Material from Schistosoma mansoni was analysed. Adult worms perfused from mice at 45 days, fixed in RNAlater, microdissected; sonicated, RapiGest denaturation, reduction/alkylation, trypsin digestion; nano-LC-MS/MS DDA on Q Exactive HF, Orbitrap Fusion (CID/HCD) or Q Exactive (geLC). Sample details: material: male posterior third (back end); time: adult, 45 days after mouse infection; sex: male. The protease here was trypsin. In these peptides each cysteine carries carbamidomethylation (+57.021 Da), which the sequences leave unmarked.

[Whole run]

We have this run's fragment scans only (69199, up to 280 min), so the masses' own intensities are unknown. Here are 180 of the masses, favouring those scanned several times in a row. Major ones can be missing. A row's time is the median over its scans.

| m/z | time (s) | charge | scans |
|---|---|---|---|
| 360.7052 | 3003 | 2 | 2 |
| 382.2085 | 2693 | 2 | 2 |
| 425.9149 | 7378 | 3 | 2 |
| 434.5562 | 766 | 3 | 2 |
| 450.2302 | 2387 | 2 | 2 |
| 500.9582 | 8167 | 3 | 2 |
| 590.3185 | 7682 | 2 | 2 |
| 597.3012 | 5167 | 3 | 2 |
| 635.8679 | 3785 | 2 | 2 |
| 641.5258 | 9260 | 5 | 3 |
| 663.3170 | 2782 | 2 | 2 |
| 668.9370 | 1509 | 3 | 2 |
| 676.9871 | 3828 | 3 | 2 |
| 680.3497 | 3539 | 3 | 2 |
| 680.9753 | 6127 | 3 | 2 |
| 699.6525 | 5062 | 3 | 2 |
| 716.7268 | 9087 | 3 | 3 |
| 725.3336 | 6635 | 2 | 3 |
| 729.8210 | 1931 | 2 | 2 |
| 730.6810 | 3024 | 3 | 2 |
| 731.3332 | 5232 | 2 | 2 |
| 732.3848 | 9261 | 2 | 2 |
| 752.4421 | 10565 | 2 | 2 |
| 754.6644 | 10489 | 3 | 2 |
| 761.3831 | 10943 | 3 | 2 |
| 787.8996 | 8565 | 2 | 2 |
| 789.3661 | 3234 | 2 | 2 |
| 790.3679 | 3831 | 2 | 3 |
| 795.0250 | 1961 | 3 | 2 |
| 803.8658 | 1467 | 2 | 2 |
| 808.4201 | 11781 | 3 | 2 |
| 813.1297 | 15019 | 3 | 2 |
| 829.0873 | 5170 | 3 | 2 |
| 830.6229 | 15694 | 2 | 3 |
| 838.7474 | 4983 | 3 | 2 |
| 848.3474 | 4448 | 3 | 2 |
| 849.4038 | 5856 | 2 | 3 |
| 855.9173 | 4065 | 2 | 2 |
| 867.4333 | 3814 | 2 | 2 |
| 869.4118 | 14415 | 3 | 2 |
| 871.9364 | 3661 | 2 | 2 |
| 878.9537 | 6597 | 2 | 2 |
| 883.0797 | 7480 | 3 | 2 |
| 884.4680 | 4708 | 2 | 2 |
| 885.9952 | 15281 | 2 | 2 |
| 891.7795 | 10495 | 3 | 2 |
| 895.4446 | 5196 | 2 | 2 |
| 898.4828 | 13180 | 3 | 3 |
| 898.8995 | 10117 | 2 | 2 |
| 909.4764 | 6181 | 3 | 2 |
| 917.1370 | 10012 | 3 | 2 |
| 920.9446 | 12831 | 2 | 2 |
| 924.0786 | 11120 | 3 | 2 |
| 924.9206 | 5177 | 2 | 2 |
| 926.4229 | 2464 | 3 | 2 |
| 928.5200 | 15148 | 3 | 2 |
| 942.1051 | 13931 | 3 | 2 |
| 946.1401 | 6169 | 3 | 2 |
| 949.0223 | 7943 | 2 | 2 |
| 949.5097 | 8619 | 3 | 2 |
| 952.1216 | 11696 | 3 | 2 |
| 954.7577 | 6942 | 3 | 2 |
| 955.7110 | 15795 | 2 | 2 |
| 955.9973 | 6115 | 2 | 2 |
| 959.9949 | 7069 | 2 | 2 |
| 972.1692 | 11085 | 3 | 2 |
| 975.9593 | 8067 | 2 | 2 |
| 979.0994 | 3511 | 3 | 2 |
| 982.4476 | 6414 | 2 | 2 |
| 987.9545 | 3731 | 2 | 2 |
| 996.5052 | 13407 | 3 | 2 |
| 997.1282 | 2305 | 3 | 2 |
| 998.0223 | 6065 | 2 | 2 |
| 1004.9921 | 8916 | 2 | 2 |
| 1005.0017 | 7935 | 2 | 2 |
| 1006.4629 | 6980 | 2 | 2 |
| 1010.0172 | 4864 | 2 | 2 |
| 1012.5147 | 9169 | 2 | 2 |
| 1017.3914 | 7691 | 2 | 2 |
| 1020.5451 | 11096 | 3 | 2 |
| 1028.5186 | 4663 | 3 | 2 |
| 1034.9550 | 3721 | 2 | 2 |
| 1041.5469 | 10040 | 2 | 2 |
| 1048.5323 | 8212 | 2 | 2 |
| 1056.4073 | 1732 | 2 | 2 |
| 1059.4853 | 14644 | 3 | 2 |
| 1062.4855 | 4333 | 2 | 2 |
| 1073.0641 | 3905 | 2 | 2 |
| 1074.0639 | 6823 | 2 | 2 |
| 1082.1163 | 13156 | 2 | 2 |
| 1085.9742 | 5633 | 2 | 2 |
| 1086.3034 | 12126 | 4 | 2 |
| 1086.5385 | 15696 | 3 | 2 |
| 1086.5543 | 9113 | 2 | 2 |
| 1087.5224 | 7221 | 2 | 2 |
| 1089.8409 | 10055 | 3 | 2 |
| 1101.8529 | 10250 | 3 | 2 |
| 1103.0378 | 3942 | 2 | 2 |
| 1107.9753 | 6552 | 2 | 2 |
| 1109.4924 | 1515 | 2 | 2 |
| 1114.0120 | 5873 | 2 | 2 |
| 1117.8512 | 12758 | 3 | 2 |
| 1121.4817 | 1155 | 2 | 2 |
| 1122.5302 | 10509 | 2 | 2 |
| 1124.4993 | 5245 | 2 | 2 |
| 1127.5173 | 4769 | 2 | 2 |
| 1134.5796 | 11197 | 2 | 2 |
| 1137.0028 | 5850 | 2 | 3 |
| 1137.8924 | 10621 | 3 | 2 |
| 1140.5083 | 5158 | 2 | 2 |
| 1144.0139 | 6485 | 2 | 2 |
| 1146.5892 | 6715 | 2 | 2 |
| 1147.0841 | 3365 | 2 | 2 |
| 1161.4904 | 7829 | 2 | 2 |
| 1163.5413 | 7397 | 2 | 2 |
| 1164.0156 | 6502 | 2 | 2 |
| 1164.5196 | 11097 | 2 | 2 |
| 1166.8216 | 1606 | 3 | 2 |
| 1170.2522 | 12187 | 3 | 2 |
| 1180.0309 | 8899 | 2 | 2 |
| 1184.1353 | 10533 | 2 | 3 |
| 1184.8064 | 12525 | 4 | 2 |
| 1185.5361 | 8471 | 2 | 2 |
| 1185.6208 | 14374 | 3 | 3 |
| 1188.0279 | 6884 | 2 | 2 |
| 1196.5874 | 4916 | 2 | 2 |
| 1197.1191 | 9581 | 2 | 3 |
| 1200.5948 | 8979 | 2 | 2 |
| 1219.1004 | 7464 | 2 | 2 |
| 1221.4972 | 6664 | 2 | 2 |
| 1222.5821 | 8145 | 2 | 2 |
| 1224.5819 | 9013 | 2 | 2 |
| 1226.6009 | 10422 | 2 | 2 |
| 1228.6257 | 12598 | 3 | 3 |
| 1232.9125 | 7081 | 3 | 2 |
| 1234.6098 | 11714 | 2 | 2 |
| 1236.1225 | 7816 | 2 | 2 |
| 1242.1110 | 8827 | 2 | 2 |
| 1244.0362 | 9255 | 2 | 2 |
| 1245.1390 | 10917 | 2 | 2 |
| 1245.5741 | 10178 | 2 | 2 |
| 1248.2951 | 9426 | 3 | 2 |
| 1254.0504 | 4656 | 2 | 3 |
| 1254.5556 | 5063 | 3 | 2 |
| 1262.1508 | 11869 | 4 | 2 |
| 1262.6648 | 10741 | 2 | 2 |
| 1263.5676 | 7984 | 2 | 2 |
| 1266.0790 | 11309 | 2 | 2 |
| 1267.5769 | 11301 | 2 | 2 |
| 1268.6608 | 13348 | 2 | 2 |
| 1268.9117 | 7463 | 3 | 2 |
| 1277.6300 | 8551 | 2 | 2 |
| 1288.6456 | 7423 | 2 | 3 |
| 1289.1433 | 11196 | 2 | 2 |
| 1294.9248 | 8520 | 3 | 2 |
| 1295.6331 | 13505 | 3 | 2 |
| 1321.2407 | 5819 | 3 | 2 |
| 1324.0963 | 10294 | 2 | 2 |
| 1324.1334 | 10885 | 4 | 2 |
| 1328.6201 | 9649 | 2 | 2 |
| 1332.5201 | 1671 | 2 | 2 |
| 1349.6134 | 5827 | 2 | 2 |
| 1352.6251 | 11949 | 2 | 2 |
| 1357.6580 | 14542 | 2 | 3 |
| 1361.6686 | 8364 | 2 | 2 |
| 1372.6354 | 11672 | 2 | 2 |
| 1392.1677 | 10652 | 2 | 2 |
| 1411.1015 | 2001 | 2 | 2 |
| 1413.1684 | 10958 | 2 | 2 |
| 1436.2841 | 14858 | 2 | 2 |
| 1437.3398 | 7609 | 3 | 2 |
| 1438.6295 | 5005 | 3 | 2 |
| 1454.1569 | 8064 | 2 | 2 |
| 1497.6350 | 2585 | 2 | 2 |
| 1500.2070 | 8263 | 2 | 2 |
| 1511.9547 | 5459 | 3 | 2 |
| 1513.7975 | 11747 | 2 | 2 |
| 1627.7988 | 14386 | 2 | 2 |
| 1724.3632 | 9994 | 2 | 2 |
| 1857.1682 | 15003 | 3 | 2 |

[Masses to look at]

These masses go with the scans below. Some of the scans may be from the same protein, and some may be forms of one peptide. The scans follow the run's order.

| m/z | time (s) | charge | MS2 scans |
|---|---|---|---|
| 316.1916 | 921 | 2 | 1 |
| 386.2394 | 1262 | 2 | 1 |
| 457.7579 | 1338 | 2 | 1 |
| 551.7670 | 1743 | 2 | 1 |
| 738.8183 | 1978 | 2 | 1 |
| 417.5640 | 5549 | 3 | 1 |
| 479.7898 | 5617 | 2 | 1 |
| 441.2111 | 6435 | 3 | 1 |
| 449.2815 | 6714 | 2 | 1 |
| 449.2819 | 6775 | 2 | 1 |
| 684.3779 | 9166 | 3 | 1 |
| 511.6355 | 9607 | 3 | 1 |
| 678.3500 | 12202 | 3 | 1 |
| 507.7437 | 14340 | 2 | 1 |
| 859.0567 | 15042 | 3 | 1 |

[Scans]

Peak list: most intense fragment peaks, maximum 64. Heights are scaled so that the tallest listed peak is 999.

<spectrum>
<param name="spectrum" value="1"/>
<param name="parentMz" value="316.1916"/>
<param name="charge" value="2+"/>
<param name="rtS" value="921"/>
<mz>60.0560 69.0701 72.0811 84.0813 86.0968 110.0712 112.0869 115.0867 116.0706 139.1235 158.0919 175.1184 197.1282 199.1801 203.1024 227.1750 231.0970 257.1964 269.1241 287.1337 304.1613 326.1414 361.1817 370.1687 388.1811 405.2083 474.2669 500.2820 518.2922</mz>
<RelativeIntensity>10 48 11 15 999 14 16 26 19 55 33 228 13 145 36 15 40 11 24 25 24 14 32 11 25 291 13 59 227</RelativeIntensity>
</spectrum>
Assignments: 405.21 y5+; 518.29 y6+ +L; 227.18 b2+ +LL; 388.18 y5-NH3+; 500.28 y6-H2O+; 199.18 a2+; 84.08 Imm-K-NH3; 86.10 Imm-L/I
Peptide matches: {"LLGGGSK": "75%"}
Protein: DNA-directed RNA polymerase subunit (A0A3Q0KQV6), if the peptide is right

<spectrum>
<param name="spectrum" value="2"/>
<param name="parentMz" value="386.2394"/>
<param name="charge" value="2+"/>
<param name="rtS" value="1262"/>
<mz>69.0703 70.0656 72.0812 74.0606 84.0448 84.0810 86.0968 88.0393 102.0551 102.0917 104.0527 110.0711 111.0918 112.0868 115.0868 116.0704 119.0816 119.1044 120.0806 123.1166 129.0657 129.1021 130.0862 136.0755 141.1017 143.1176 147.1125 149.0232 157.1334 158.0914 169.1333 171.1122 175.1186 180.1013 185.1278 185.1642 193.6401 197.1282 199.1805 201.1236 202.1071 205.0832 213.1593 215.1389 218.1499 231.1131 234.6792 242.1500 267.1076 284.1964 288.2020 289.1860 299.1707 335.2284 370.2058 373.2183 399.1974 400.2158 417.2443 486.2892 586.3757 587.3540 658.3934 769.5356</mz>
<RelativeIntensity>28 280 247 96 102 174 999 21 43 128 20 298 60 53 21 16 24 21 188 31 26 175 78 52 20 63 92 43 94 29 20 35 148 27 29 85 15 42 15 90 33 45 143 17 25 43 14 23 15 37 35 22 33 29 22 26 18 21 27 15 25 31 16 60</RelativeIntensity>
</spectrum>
Assignments: 147.11 y1+ +K; 218.15 y2+ +A; 289.19 y3+ +A; 417.24 y4+ +Q; 587.35 y6+ +GI; 658.39 y7+ +A; 185.13 b2+ +LA; 242.15 b3+ +G; 129.10 y1-H2O+; 130.09 y1-NH3+; 201.12 y2-NH3+; 400.22 y4-NH3+; 157.13 a2+; 299.17 int. GIQ; 370.21 int. AGIQ; 84.04 Imm-Q-NH3; 84.08 Imm-K-NH3; 86.10 Imm-L/I
Peptide matches: {"LAGIQAAK": "99%"}
Protein: Putative molybdopterin cofactor synthesis protein A (A0A3Q0KJ01)

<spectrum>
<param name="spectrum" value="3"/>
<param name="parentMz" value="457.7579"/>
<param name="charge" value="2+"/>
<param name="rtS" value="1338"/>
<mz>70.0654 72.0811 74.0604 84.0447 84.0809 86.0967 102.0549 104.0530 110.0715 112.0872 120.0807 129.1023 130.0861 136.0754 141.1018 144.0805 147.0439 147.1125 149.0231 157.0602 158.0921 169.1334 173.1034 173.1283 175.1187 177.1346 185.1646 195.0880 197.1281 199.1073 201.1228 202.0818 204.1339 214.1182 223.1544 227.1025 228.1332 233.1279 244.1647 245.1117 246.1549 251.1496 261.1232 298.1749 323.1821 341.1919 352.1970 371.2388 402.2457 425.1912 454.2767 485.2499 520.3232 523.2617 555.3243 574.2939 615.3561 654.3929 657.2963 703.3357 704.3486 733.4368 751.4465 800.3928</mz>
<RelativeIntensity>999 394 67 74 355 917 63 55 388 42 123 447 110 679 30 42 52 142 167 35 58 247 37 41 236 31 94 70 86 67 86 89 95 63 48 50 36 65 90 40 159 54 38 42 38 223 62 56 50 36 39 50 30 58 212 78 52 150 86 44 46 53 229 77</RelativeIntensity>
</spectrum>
Assignments: 147.11 y1+ +K; 204.13 y2+ +G; 341.19 y3+ +H; 454.28 y4+ +L; 555.32 y5+ +T; 654.39 y6+ +V; 751.45 y7+ +P; 261.12 b2+ +YP; 129.10 y1-H2O+; 130.09 y1-NH3+; 323.18 y3-H2O+; 733.44 y7-H2O+; 233.13 a2+; 169.13 int. PV-CO; 173.13 int. VT-CO; 195.09 int. HG; 197.13 int. PV; 201.12 int. VT; 223.15 int. LH-CO; 251.15 int. LH; 298.17 int. PVT; 352.20 int. TLH; 70.07 Imm-P; 72.08 Imm-V; 74.06 Imm-T; 84.08 Imm-K-NH3; 86.10 Imm-L/I; 110.07 Imm-H; 136.08 Imm-Y
Peptide matches: {"YPVTLHGK": "99%"}
Protein: Polypyrimidine tract binding protein, putative (A0A3Q0KMW9)

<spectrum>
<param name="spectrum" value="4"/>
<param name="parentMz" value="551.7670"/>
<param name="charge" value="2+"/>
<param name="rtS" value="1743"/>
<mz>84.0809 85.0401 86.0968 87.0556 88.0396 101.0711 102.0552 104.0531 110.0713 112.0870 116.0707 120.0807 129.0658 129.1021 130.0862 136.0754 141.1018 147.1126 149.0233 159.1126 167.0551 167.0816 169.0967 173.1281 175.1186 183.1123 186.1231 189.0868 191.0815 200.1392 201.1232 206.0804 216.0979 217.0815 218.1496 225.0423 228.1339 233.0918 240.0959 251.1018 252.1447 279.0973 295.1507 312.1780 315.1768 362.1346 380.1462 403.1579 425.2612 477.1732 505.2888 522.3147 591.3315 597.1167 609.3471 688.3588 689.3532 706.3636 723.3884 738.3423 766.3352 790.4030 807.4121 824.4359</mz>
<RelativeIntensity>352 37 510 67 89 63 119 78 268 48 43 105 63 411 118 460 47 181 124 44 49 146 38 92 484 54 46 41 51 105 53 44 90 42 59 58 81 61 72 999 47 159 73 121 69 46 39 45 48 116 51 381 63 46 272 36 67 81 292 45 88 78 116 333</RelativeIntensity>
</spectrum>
Assignments: 175.12 y1+ +R; 312.18 y2+ +H; 425.26 y3+ +L; 522.31 y4+ +P; 609.35 y5+ +S; 723.39 y6+ +N; 824.44 y7+ +T; 279.10 b2+ +DY; 380.15 b3+ +T; 295.15 y2-NH3+; 505.29 y4-NH3+; 591.33 y5-H2O+; 706.36 y6-NH3+; 807.41 y7-NH3+; 362.13 b3-H2O+; 88.04 a1+; 251.10 a2+; 216.10 int. TN; 86.10 Imm-L/I; 87.06 Imm-N; 110.07 Imm-H; 112.09 Imm-R-NH3; 136.08 Imm-Y
Peptide matches: {"DYTNSPLHR": "99%"}
Protein: Polypyrimidine tract binding protein, putative (A0A3Q0KMW9)

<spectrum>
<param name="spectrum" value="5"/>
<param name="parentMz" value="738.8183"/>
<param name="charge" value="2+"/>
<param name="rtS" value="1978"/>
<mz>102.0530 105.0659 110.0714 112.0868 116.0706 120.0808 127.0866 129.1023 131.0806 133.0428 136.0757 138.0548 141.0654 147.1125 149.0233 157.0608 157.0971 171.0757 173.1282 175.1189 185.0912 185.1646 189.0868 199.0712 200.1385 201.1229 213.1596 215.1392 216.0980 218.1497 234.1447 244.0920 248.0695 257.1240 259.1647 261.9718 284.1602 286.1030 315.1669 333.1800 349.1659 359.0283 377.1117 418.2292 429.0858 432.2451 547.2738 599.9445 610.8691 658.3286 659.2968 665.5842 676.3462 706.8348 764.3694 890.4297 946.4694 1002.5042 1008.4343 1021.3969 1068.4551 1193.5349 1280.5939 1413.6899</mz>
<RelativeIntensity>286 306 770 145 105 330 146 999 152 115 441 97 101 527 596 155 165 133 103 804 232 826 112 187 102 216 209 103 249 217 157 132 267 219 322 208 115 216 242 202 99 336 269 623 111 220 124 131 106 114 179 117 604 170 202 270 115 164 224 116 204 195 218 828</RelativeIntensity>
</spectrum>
Assignments: 147.11 y1+ +K; 218.15 y2+ +A; 333.18 y3+ +D; 432.25 y4+ +V; 547.27 y5+ +D; 1021.40 y9+; 213.16 b2+ +LV; 129.10 y1-H2O+; 200.14 y2-H2O+; 201.12 y2-NH3+; 315.17 y3-H2O+; 185.16 a2+
Peptide matches: {"LVNEDDDEDVDAK": "99%"}
Protein: MFS domain-containing protein (A0A3Q0KP03)

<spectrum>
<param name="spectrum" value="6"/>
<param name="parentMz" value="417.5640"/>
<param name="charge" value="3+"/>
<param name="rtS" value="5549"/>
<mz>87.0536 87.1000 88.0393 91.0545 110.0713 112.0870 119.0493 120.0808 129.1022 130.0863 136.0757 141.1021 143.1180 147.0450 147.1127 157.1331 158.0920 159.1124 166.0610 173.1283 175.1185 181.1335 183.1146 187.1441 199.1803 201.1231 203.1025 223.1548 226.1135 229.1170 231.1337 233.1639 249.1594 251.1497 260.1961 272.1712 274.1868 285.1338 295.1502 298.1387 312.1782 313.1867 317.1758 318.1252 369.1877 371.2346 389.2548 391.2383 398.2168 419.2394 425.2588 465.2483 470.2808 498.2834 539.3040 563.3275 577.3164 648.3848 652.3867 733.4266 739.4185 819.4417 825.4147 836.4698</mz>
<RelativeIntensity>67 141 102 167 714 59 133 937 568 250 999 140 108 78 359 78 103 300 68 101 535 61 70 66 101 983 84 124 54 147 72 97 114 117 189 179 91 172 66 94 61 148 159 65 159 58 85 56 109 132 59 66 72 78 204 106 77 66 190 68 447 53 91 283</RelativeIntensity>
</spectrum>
Assignments: 175.12 y1+ +R; 312.18 y2+ +H; 425.26 y3+ +L; 539.30 y4+ +N; 652.39 y5+ +I; 739.42 y6+ +S; 836.47 y7+ +P; 229.12 b2+ +DL; 158.09 y1-NH3+; 295.15 y2-NH3+; 819.44 y7-NH3+; 298.14 b3-H2O+; 88.04 a1+; 201.12 a2+; 87.05 Imm-N; 110.07 Imm-H; 112.09 Imm-R-NH3
Peptide matches: {"DLSVPSINLHR": "90%"}
Protein: Polypyrimidine tract binding protein, putative (A0A3Q0KMW9)

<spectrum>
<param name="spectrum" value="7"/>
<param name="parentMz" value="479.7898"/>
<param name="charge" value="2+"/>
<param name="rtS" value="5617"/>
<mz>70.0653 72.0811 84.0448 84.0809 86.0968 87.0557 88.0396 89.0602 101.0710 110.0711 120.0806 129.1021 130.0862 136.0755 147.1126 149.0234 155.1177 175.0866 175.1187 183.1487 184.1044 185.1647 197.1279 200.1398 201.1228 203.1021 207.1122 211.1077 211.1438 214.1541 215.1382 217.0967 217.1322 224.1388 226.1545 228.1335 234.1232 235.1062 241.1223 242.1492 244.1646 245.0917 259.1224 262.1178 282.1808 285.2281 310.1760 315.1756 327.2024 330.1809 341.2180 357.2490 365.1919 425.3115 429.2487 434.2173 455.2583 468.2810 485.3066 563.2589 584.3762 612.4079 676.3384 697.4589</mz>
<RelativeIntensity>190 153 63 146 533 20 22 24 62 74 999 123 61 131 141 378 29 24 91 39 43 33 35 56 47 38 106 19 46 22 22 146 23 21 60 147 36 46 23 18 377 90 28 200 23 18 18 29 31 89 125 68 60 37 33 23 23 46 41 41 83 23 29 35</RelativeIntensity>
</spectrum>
Assignments: 147.11 y1+ +K; 244.16 y2+ +P; 357.25 y3+ +L; 485.31 y4+ +Q; 584.38 y5+ +V; 697.46 y6+ +I; 262.12 b2+ +FN; 129.10 y1-H2O+; 130.09 y1-NH3+; 226.15 y2-H2O+; 468.28 y4-NH3+; 245.09 b2-NH3+; 234.12 a2+; 183.15 int. LP-CO; 200.14 int. NI-CO; 211.14 int. LP; 214.15 int. QL-CO; 228.13 int. NI; 242.15 int. QL; 327.20 int. NIV; 341.22 int. IVQ; 455.26 int. NIVQ; 70.07 Imm-P; 72.08 Imm-V; 84.04 Imm-Q-NH3; 84.08 Imm-K-NH3; 86.10 Imm-L/I; 87.06 Imm-N; 101.07 Imm-Q; 120.08 Imm-F
Peptide matches: {"FNIVQLPK": "99%"}
Protein: Polypyrimidine tract binding protein, putative (A0A3Q0KMW9)

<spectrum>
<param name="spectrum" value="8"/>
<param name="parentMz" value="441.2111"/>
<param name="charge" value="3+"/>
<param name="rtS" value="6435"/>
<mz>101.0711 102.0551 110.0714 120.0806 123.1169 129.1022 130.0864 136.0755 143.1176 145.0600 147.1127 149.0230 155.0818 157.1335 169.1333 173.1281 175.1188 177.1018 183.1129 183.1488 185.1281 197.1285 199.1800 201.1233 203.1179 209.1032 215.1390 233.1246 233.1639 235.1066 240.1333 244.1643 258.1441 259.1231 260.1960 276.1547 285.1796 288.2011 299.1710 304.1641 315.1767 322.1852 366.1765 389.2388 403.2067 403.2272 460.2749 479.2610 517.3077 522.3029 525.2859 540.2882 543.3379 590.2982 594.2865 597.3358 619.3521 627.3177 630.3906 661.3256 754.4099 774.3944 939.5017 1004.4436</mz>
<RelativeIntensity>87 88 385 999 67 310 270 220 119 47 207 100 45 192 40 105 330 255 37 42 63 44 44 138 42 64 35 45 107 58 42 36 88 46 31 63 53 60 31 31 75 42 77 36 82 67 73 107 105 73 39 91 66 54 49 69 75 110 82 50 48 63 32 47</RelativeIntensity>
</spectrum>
Assignments: 175.12 y1+ +R; 304.16 y2+ +E; 403.23 y3+ +V; 540.29 y4+ +H; 627.32 y5+ +S; 774.39 y6+ +F; 1004.44 y8+ +DD; 177.10 a2+; 366.18 int. HVE; 102.06 Imm-E; 110.07 Imm-H; 120.08 Imm-F
Peptide matches: {"GFLDDFSHVER": "99%"}
Protein: Formin-homology protein SmDia (SmDia, C0MP97)

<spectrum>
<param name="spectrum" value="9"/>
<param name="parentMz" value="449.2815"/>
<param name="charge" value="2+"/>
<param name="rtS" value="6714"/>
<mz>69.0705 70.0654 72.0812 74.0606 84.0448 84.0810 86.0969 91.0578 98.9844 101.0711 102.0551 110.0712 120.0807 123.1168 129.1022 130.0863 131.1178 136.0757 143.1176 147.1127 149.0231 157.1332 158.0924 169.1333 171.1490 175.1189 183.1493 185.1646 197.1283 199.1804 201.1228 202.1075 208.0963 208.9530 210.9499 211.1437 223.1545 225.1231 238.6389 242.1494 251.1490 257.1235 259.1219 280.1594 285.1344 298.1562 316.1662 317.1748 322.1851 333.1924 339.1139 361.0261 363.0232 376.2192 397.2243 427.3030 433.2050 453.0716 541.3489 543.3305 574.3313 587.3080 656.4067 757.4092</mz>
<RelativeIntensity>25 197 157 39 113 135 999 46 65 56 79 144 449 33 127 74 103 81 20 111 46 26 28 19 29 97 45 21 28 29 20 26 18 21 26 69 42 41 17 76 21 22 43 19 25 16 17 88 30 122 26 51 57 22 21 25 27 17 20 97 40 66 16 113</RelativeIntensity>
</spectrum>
Assignments: 147.11 y1+ +K; 333.19 y2+ +W; 543.33 y4+ +PI; 656.41 y5+ +L; 242.15 b2+ +LQ; 129.10 y1-H2O+; 130.09 y1-NH3+; 316.17 y2-NH3+; 225.12 b2-NH3+; 397.22 int. PIW; 70.07 Imm-P; 84.04 Imm-Q-NH3; 84.08 Imm-K-NH3; 86.10 Imm-L/I; 101.07 Imm-Q
Peptide matches: {"LQLPIWK": "95%"}
Protein: Molybdopterin synthase sulfur carrier subunit (A0A5K4F8J9)
Further peaks fit a co-eluting peptide: HLAHQLGLEFFEASAK (4+, m/z 450.24): 251.15 b2+; 322.19 b3+; 376.22 y4+; 587.31 b5+; 757.41 b7+

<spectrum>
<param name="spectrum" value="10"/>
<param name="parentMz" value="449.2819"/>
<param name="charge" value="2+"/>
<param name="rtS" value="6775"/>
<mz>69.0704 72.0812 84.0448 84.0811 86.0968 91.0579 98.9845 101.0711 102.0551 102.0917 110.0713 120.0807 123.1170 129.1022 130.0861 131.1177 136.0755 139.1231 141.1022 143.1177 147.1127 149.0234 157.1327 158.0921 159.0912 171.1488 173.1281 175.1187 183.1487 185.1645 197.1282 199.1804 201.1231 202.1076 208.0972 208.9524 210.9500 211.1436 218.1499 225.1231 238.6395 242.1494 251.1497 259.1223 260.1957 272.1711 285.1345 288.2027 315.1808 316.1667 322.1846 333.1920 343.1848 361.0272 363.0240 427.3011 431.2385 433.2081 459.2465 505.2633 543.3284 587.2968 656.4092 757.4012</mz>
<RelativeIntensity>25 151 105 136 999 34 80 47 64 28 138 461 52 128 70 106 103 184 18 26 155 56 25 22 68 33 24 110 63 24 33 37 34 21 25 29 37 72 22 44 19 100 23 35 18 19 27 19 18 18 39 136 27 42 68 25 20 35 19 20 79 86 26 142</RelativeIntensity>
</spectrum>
Same precursor as scan 9. Recurring here: scan 9's b2+, y1+, y2+, y4+ and y5+.
Assignments: 147.11 y1+ +K; 333.19 y2+ +W; 543.33 y4+ +PI; 272.17 y4++; 656.41 y5+ +L; 242.15 b2+ +LQ; 129.10 y1-H2O+; 130.09 y1-NH3+; 315.18 y2-H2O+; 316.17 y2-NH3+; 225.12 b2-NH3+; 84.04 Imm-Q-NH3; 84.08 Imm-K-NH3; 86.10 Imm-L/I; 101.07 Imm-Q; 159.09 Imm-W
Peptide matches: {"LQLPIWK": "95%"}
Protein: Molybdopterin synthase sulfur carrier subunit (A0A5K4F8J9)

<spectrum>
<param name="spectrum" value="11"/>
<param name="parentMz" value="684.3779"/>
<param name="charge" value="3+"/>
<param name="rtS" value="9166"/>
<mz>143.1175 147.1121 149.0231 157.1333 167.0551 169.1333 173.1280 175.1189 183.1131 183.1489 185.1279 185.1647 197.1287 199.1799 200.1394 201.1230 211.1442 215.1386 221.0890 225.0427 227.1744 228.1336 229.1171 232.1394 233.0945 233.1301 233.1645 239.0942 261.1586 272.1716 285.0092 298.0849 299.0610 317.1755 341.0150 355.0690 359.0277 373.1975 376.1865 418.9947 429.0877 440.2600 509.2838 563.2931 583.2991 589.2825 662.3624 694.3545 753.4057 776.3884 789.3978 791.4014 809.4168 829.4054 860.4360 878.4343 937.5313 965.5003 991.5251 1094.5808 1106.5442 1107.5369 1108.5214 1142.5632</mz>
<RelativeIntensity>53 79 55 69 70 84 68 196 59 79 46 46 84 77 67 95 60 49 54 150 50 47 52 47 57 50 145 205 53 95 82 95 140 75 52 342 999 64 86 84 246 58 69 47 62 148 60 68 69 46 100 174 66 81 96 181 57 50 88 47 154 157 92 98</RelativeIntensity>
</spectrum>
Assignments: 175.12 y1+ +R; 583.30 y5+; 753.41 y7+ +AV; 937.53 y9+ +AI; 221.09 b2+ +YG
Peptide matches: {"YGIVPVGEISVAIAVSSPHR": "90%"}
Protein: Molybdopterin synthase sulfur carrier subunit (A0A5K4F8J9)

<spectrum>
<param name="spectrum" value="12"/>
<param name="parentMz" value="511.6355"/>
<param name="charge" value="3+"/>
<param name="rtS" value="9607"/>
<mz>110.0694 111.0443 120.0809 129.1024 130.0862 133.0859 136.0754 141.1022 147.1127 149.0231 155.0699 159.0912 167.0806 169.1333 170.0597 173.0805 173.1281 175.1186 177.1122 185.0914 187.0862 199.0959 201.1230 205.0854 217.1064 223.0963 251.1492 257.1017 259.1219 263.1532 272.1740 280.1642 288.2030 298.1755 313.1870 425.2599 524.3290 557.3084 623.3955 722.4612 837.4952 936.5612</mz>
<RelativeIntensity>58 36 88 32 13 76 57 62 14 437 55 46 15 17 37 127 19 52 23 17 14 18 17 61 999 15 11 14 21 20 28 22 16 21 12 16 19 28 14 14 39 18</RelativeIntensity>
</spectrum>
Assignments: 175.12 y1+ +R; 425.26 y3+ +LH; 524.33 y4+ +V; 623.40 y5+ +V; 722.46 y6+ +V; 837.50 y7+ +D; 936.56 y8+ +V; 272.17 a2+; 110.07 Imm-H; 159.09 Imm-W
Peptide matches: {"LWPSLVDVVVLHR": "90%"}
Protein: Molybdopterin synthase sulfur carrier subunit (A0A5K4F8J9)

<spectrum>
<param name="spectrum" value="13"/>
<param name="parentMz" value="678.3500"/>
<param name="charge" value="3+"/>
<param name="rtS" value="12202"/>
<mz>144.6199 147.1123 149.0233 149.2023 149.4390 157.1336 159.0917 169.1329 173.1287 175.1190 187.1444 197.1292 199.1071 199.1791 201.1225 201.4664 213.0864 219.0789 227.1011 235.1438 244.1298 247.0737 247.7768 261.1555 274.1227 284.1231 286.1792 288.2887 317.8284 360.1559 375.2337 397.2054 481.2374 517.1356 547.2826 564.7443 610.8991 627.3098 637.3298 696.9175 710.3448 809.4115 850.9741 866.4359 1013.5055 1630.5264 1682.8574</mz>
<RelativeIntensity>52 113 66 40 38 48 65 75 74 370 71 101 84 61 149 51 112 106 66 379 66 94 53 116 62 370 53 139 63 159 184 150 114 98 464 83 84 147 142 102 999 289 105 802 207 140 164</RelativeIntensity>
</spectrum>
Assignments: 175.12 y1+ +R; 375.23 y3+ +VT; 547.28 y5+ +GD; 710.34 y6+ +Y; 809.41 y7+ +V; 866.44 y8+ +G; 1013.51 y9+ +F; 235.14 a2+; 173.13 int. VT-CO; 201.12 int. VT; 213.09 int. PD; 284.12 int. PDA; 397.21 int. PDAL
Peptide matches: {"VYPDALFTLFGVYGDVTR": "90%"}
Protein: Polypyrimidine tract binding protein, putative (A0A3Q0KMW9)

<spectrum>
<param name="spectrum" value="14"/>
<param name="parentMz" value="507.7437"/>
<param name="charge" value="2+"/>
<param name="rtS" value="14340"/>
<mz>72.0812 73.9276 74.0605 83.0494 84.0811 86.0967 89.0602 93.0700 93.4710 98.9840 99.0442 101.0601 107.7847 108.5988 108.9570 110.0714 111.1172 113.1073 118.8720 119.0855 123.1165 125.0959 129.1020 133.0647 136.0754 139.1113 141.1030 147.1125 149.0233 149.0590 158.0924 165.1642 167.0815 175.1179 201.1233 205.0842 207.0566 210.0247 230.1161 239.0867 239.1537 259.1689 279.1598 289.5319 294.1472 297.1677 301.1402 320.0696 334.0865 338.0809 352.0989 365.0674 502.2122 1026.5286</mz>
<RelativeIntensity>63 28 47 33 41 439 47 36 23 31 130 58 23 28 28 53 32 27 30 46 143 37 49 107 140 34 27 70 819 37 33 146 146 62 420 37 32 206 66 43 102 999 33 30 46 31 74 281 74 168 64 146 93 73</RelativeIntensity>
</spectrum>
Assignments: no ion series assigned
Peptide matches: none found

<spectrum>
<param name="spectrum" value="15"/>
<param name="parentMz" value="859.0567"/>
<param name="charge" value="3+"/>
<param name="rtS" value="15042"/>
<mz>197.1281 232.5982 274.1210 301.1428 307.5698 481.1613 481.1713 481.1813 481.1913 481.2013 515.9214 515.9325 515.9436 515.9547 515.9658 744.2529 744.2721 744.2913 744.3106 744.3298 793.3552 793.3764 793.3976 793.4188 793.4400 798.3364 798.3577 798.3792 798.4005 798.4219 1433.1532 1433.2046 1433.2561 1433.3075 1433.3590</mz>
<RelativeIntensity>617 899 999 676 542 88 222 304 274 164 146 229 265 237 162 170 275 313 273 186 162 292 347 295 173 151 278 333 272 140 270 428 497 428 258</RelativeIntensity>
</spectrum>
Assignments: no ion series assigned
Peptide matches: unknown

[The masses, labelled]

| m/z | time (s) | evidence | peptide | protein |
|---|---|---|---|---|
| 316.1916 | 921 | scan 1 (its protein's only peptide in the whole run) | LLGGGSK (uncertain) | DNA-directed RNA polymerase subunit (A0A3Q0KQV6), if the peptide is right (rests on one peptide) |
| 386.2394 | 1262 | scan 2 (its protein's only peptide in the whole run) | LAGIQAAK | Putative molybdopterin cofactor synthesis protein A (A0A3Q0KJ01) (rests on one peptide) |
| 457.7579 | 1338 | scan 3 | YPVTLHGK | Polypyrimidine tract binding protein, putative (A0A3Q0KMW9) |
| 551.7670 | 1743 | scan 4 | DYTNSPLHR | Polypyrimidine tract binding protein, putative (A0A3Q0KMW9) |
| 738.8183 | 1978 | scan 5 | LVNEDDDEDVDAK | MFS domain-containing protein (A0A3Q0KP03) |
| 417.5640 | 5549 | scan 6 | DLSVPSINLHR | Polypyrimidine tract binding protein, putative (A0A3Q0KMW9) |
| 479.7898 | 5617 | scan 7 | FNIVQLPK | Polypyrimidine tract binding protein, putative (A0A3Q0KMW9) |
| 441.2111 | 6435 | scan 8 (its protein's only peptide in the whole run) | GFLDDFSHVER | SmDia (rests on one peptide) |
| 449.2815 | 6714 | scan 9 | LQLPIWK | Molybdopterin synthase sulfur carrier subunit (A0A5K4F8J9) |
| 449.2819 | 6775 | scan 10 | LQLPIWK | Molybdopterin synthase sulfur carrier subunit (A0A5K4F8J9) |
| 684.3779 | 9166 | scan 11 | YGIVPVGEISVAIAVSSPHR | Molybdopterin synthase sulfur carrier subunit (A0A5K4F8J9) |
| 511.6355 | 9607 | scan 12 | LWPSLVDVVVLHR | Molybdopterin synthase sulfur carrier subunit (A0A5K4F8J9) |
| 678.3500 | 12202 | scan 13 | VYPDALFTLFGVYGDVTR | Polypyrimidine tract binding protein, putative (A0A3Q0KMW9) |
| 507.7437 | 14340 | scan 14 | unassigned | - |
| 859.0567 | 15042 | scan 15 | unassigned | - |

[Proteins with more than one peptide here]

- Scans 3, 4, 6, 7 and 13: 5 peptides of Polypyrimidine tract binding protein, putative (A0A3Q0KMW9). These scans cover residues 17-27, 112-119, 422-439, 484-491 and 501-509 of its 603 residues.
- Scans 9, 10, 11 and 12: 3 peptides of Molybdopterin synthase sulfur carrier subunit (A0A5K4F8J9). These scans cover residues 74-106 and 122-128 of its 152 residues.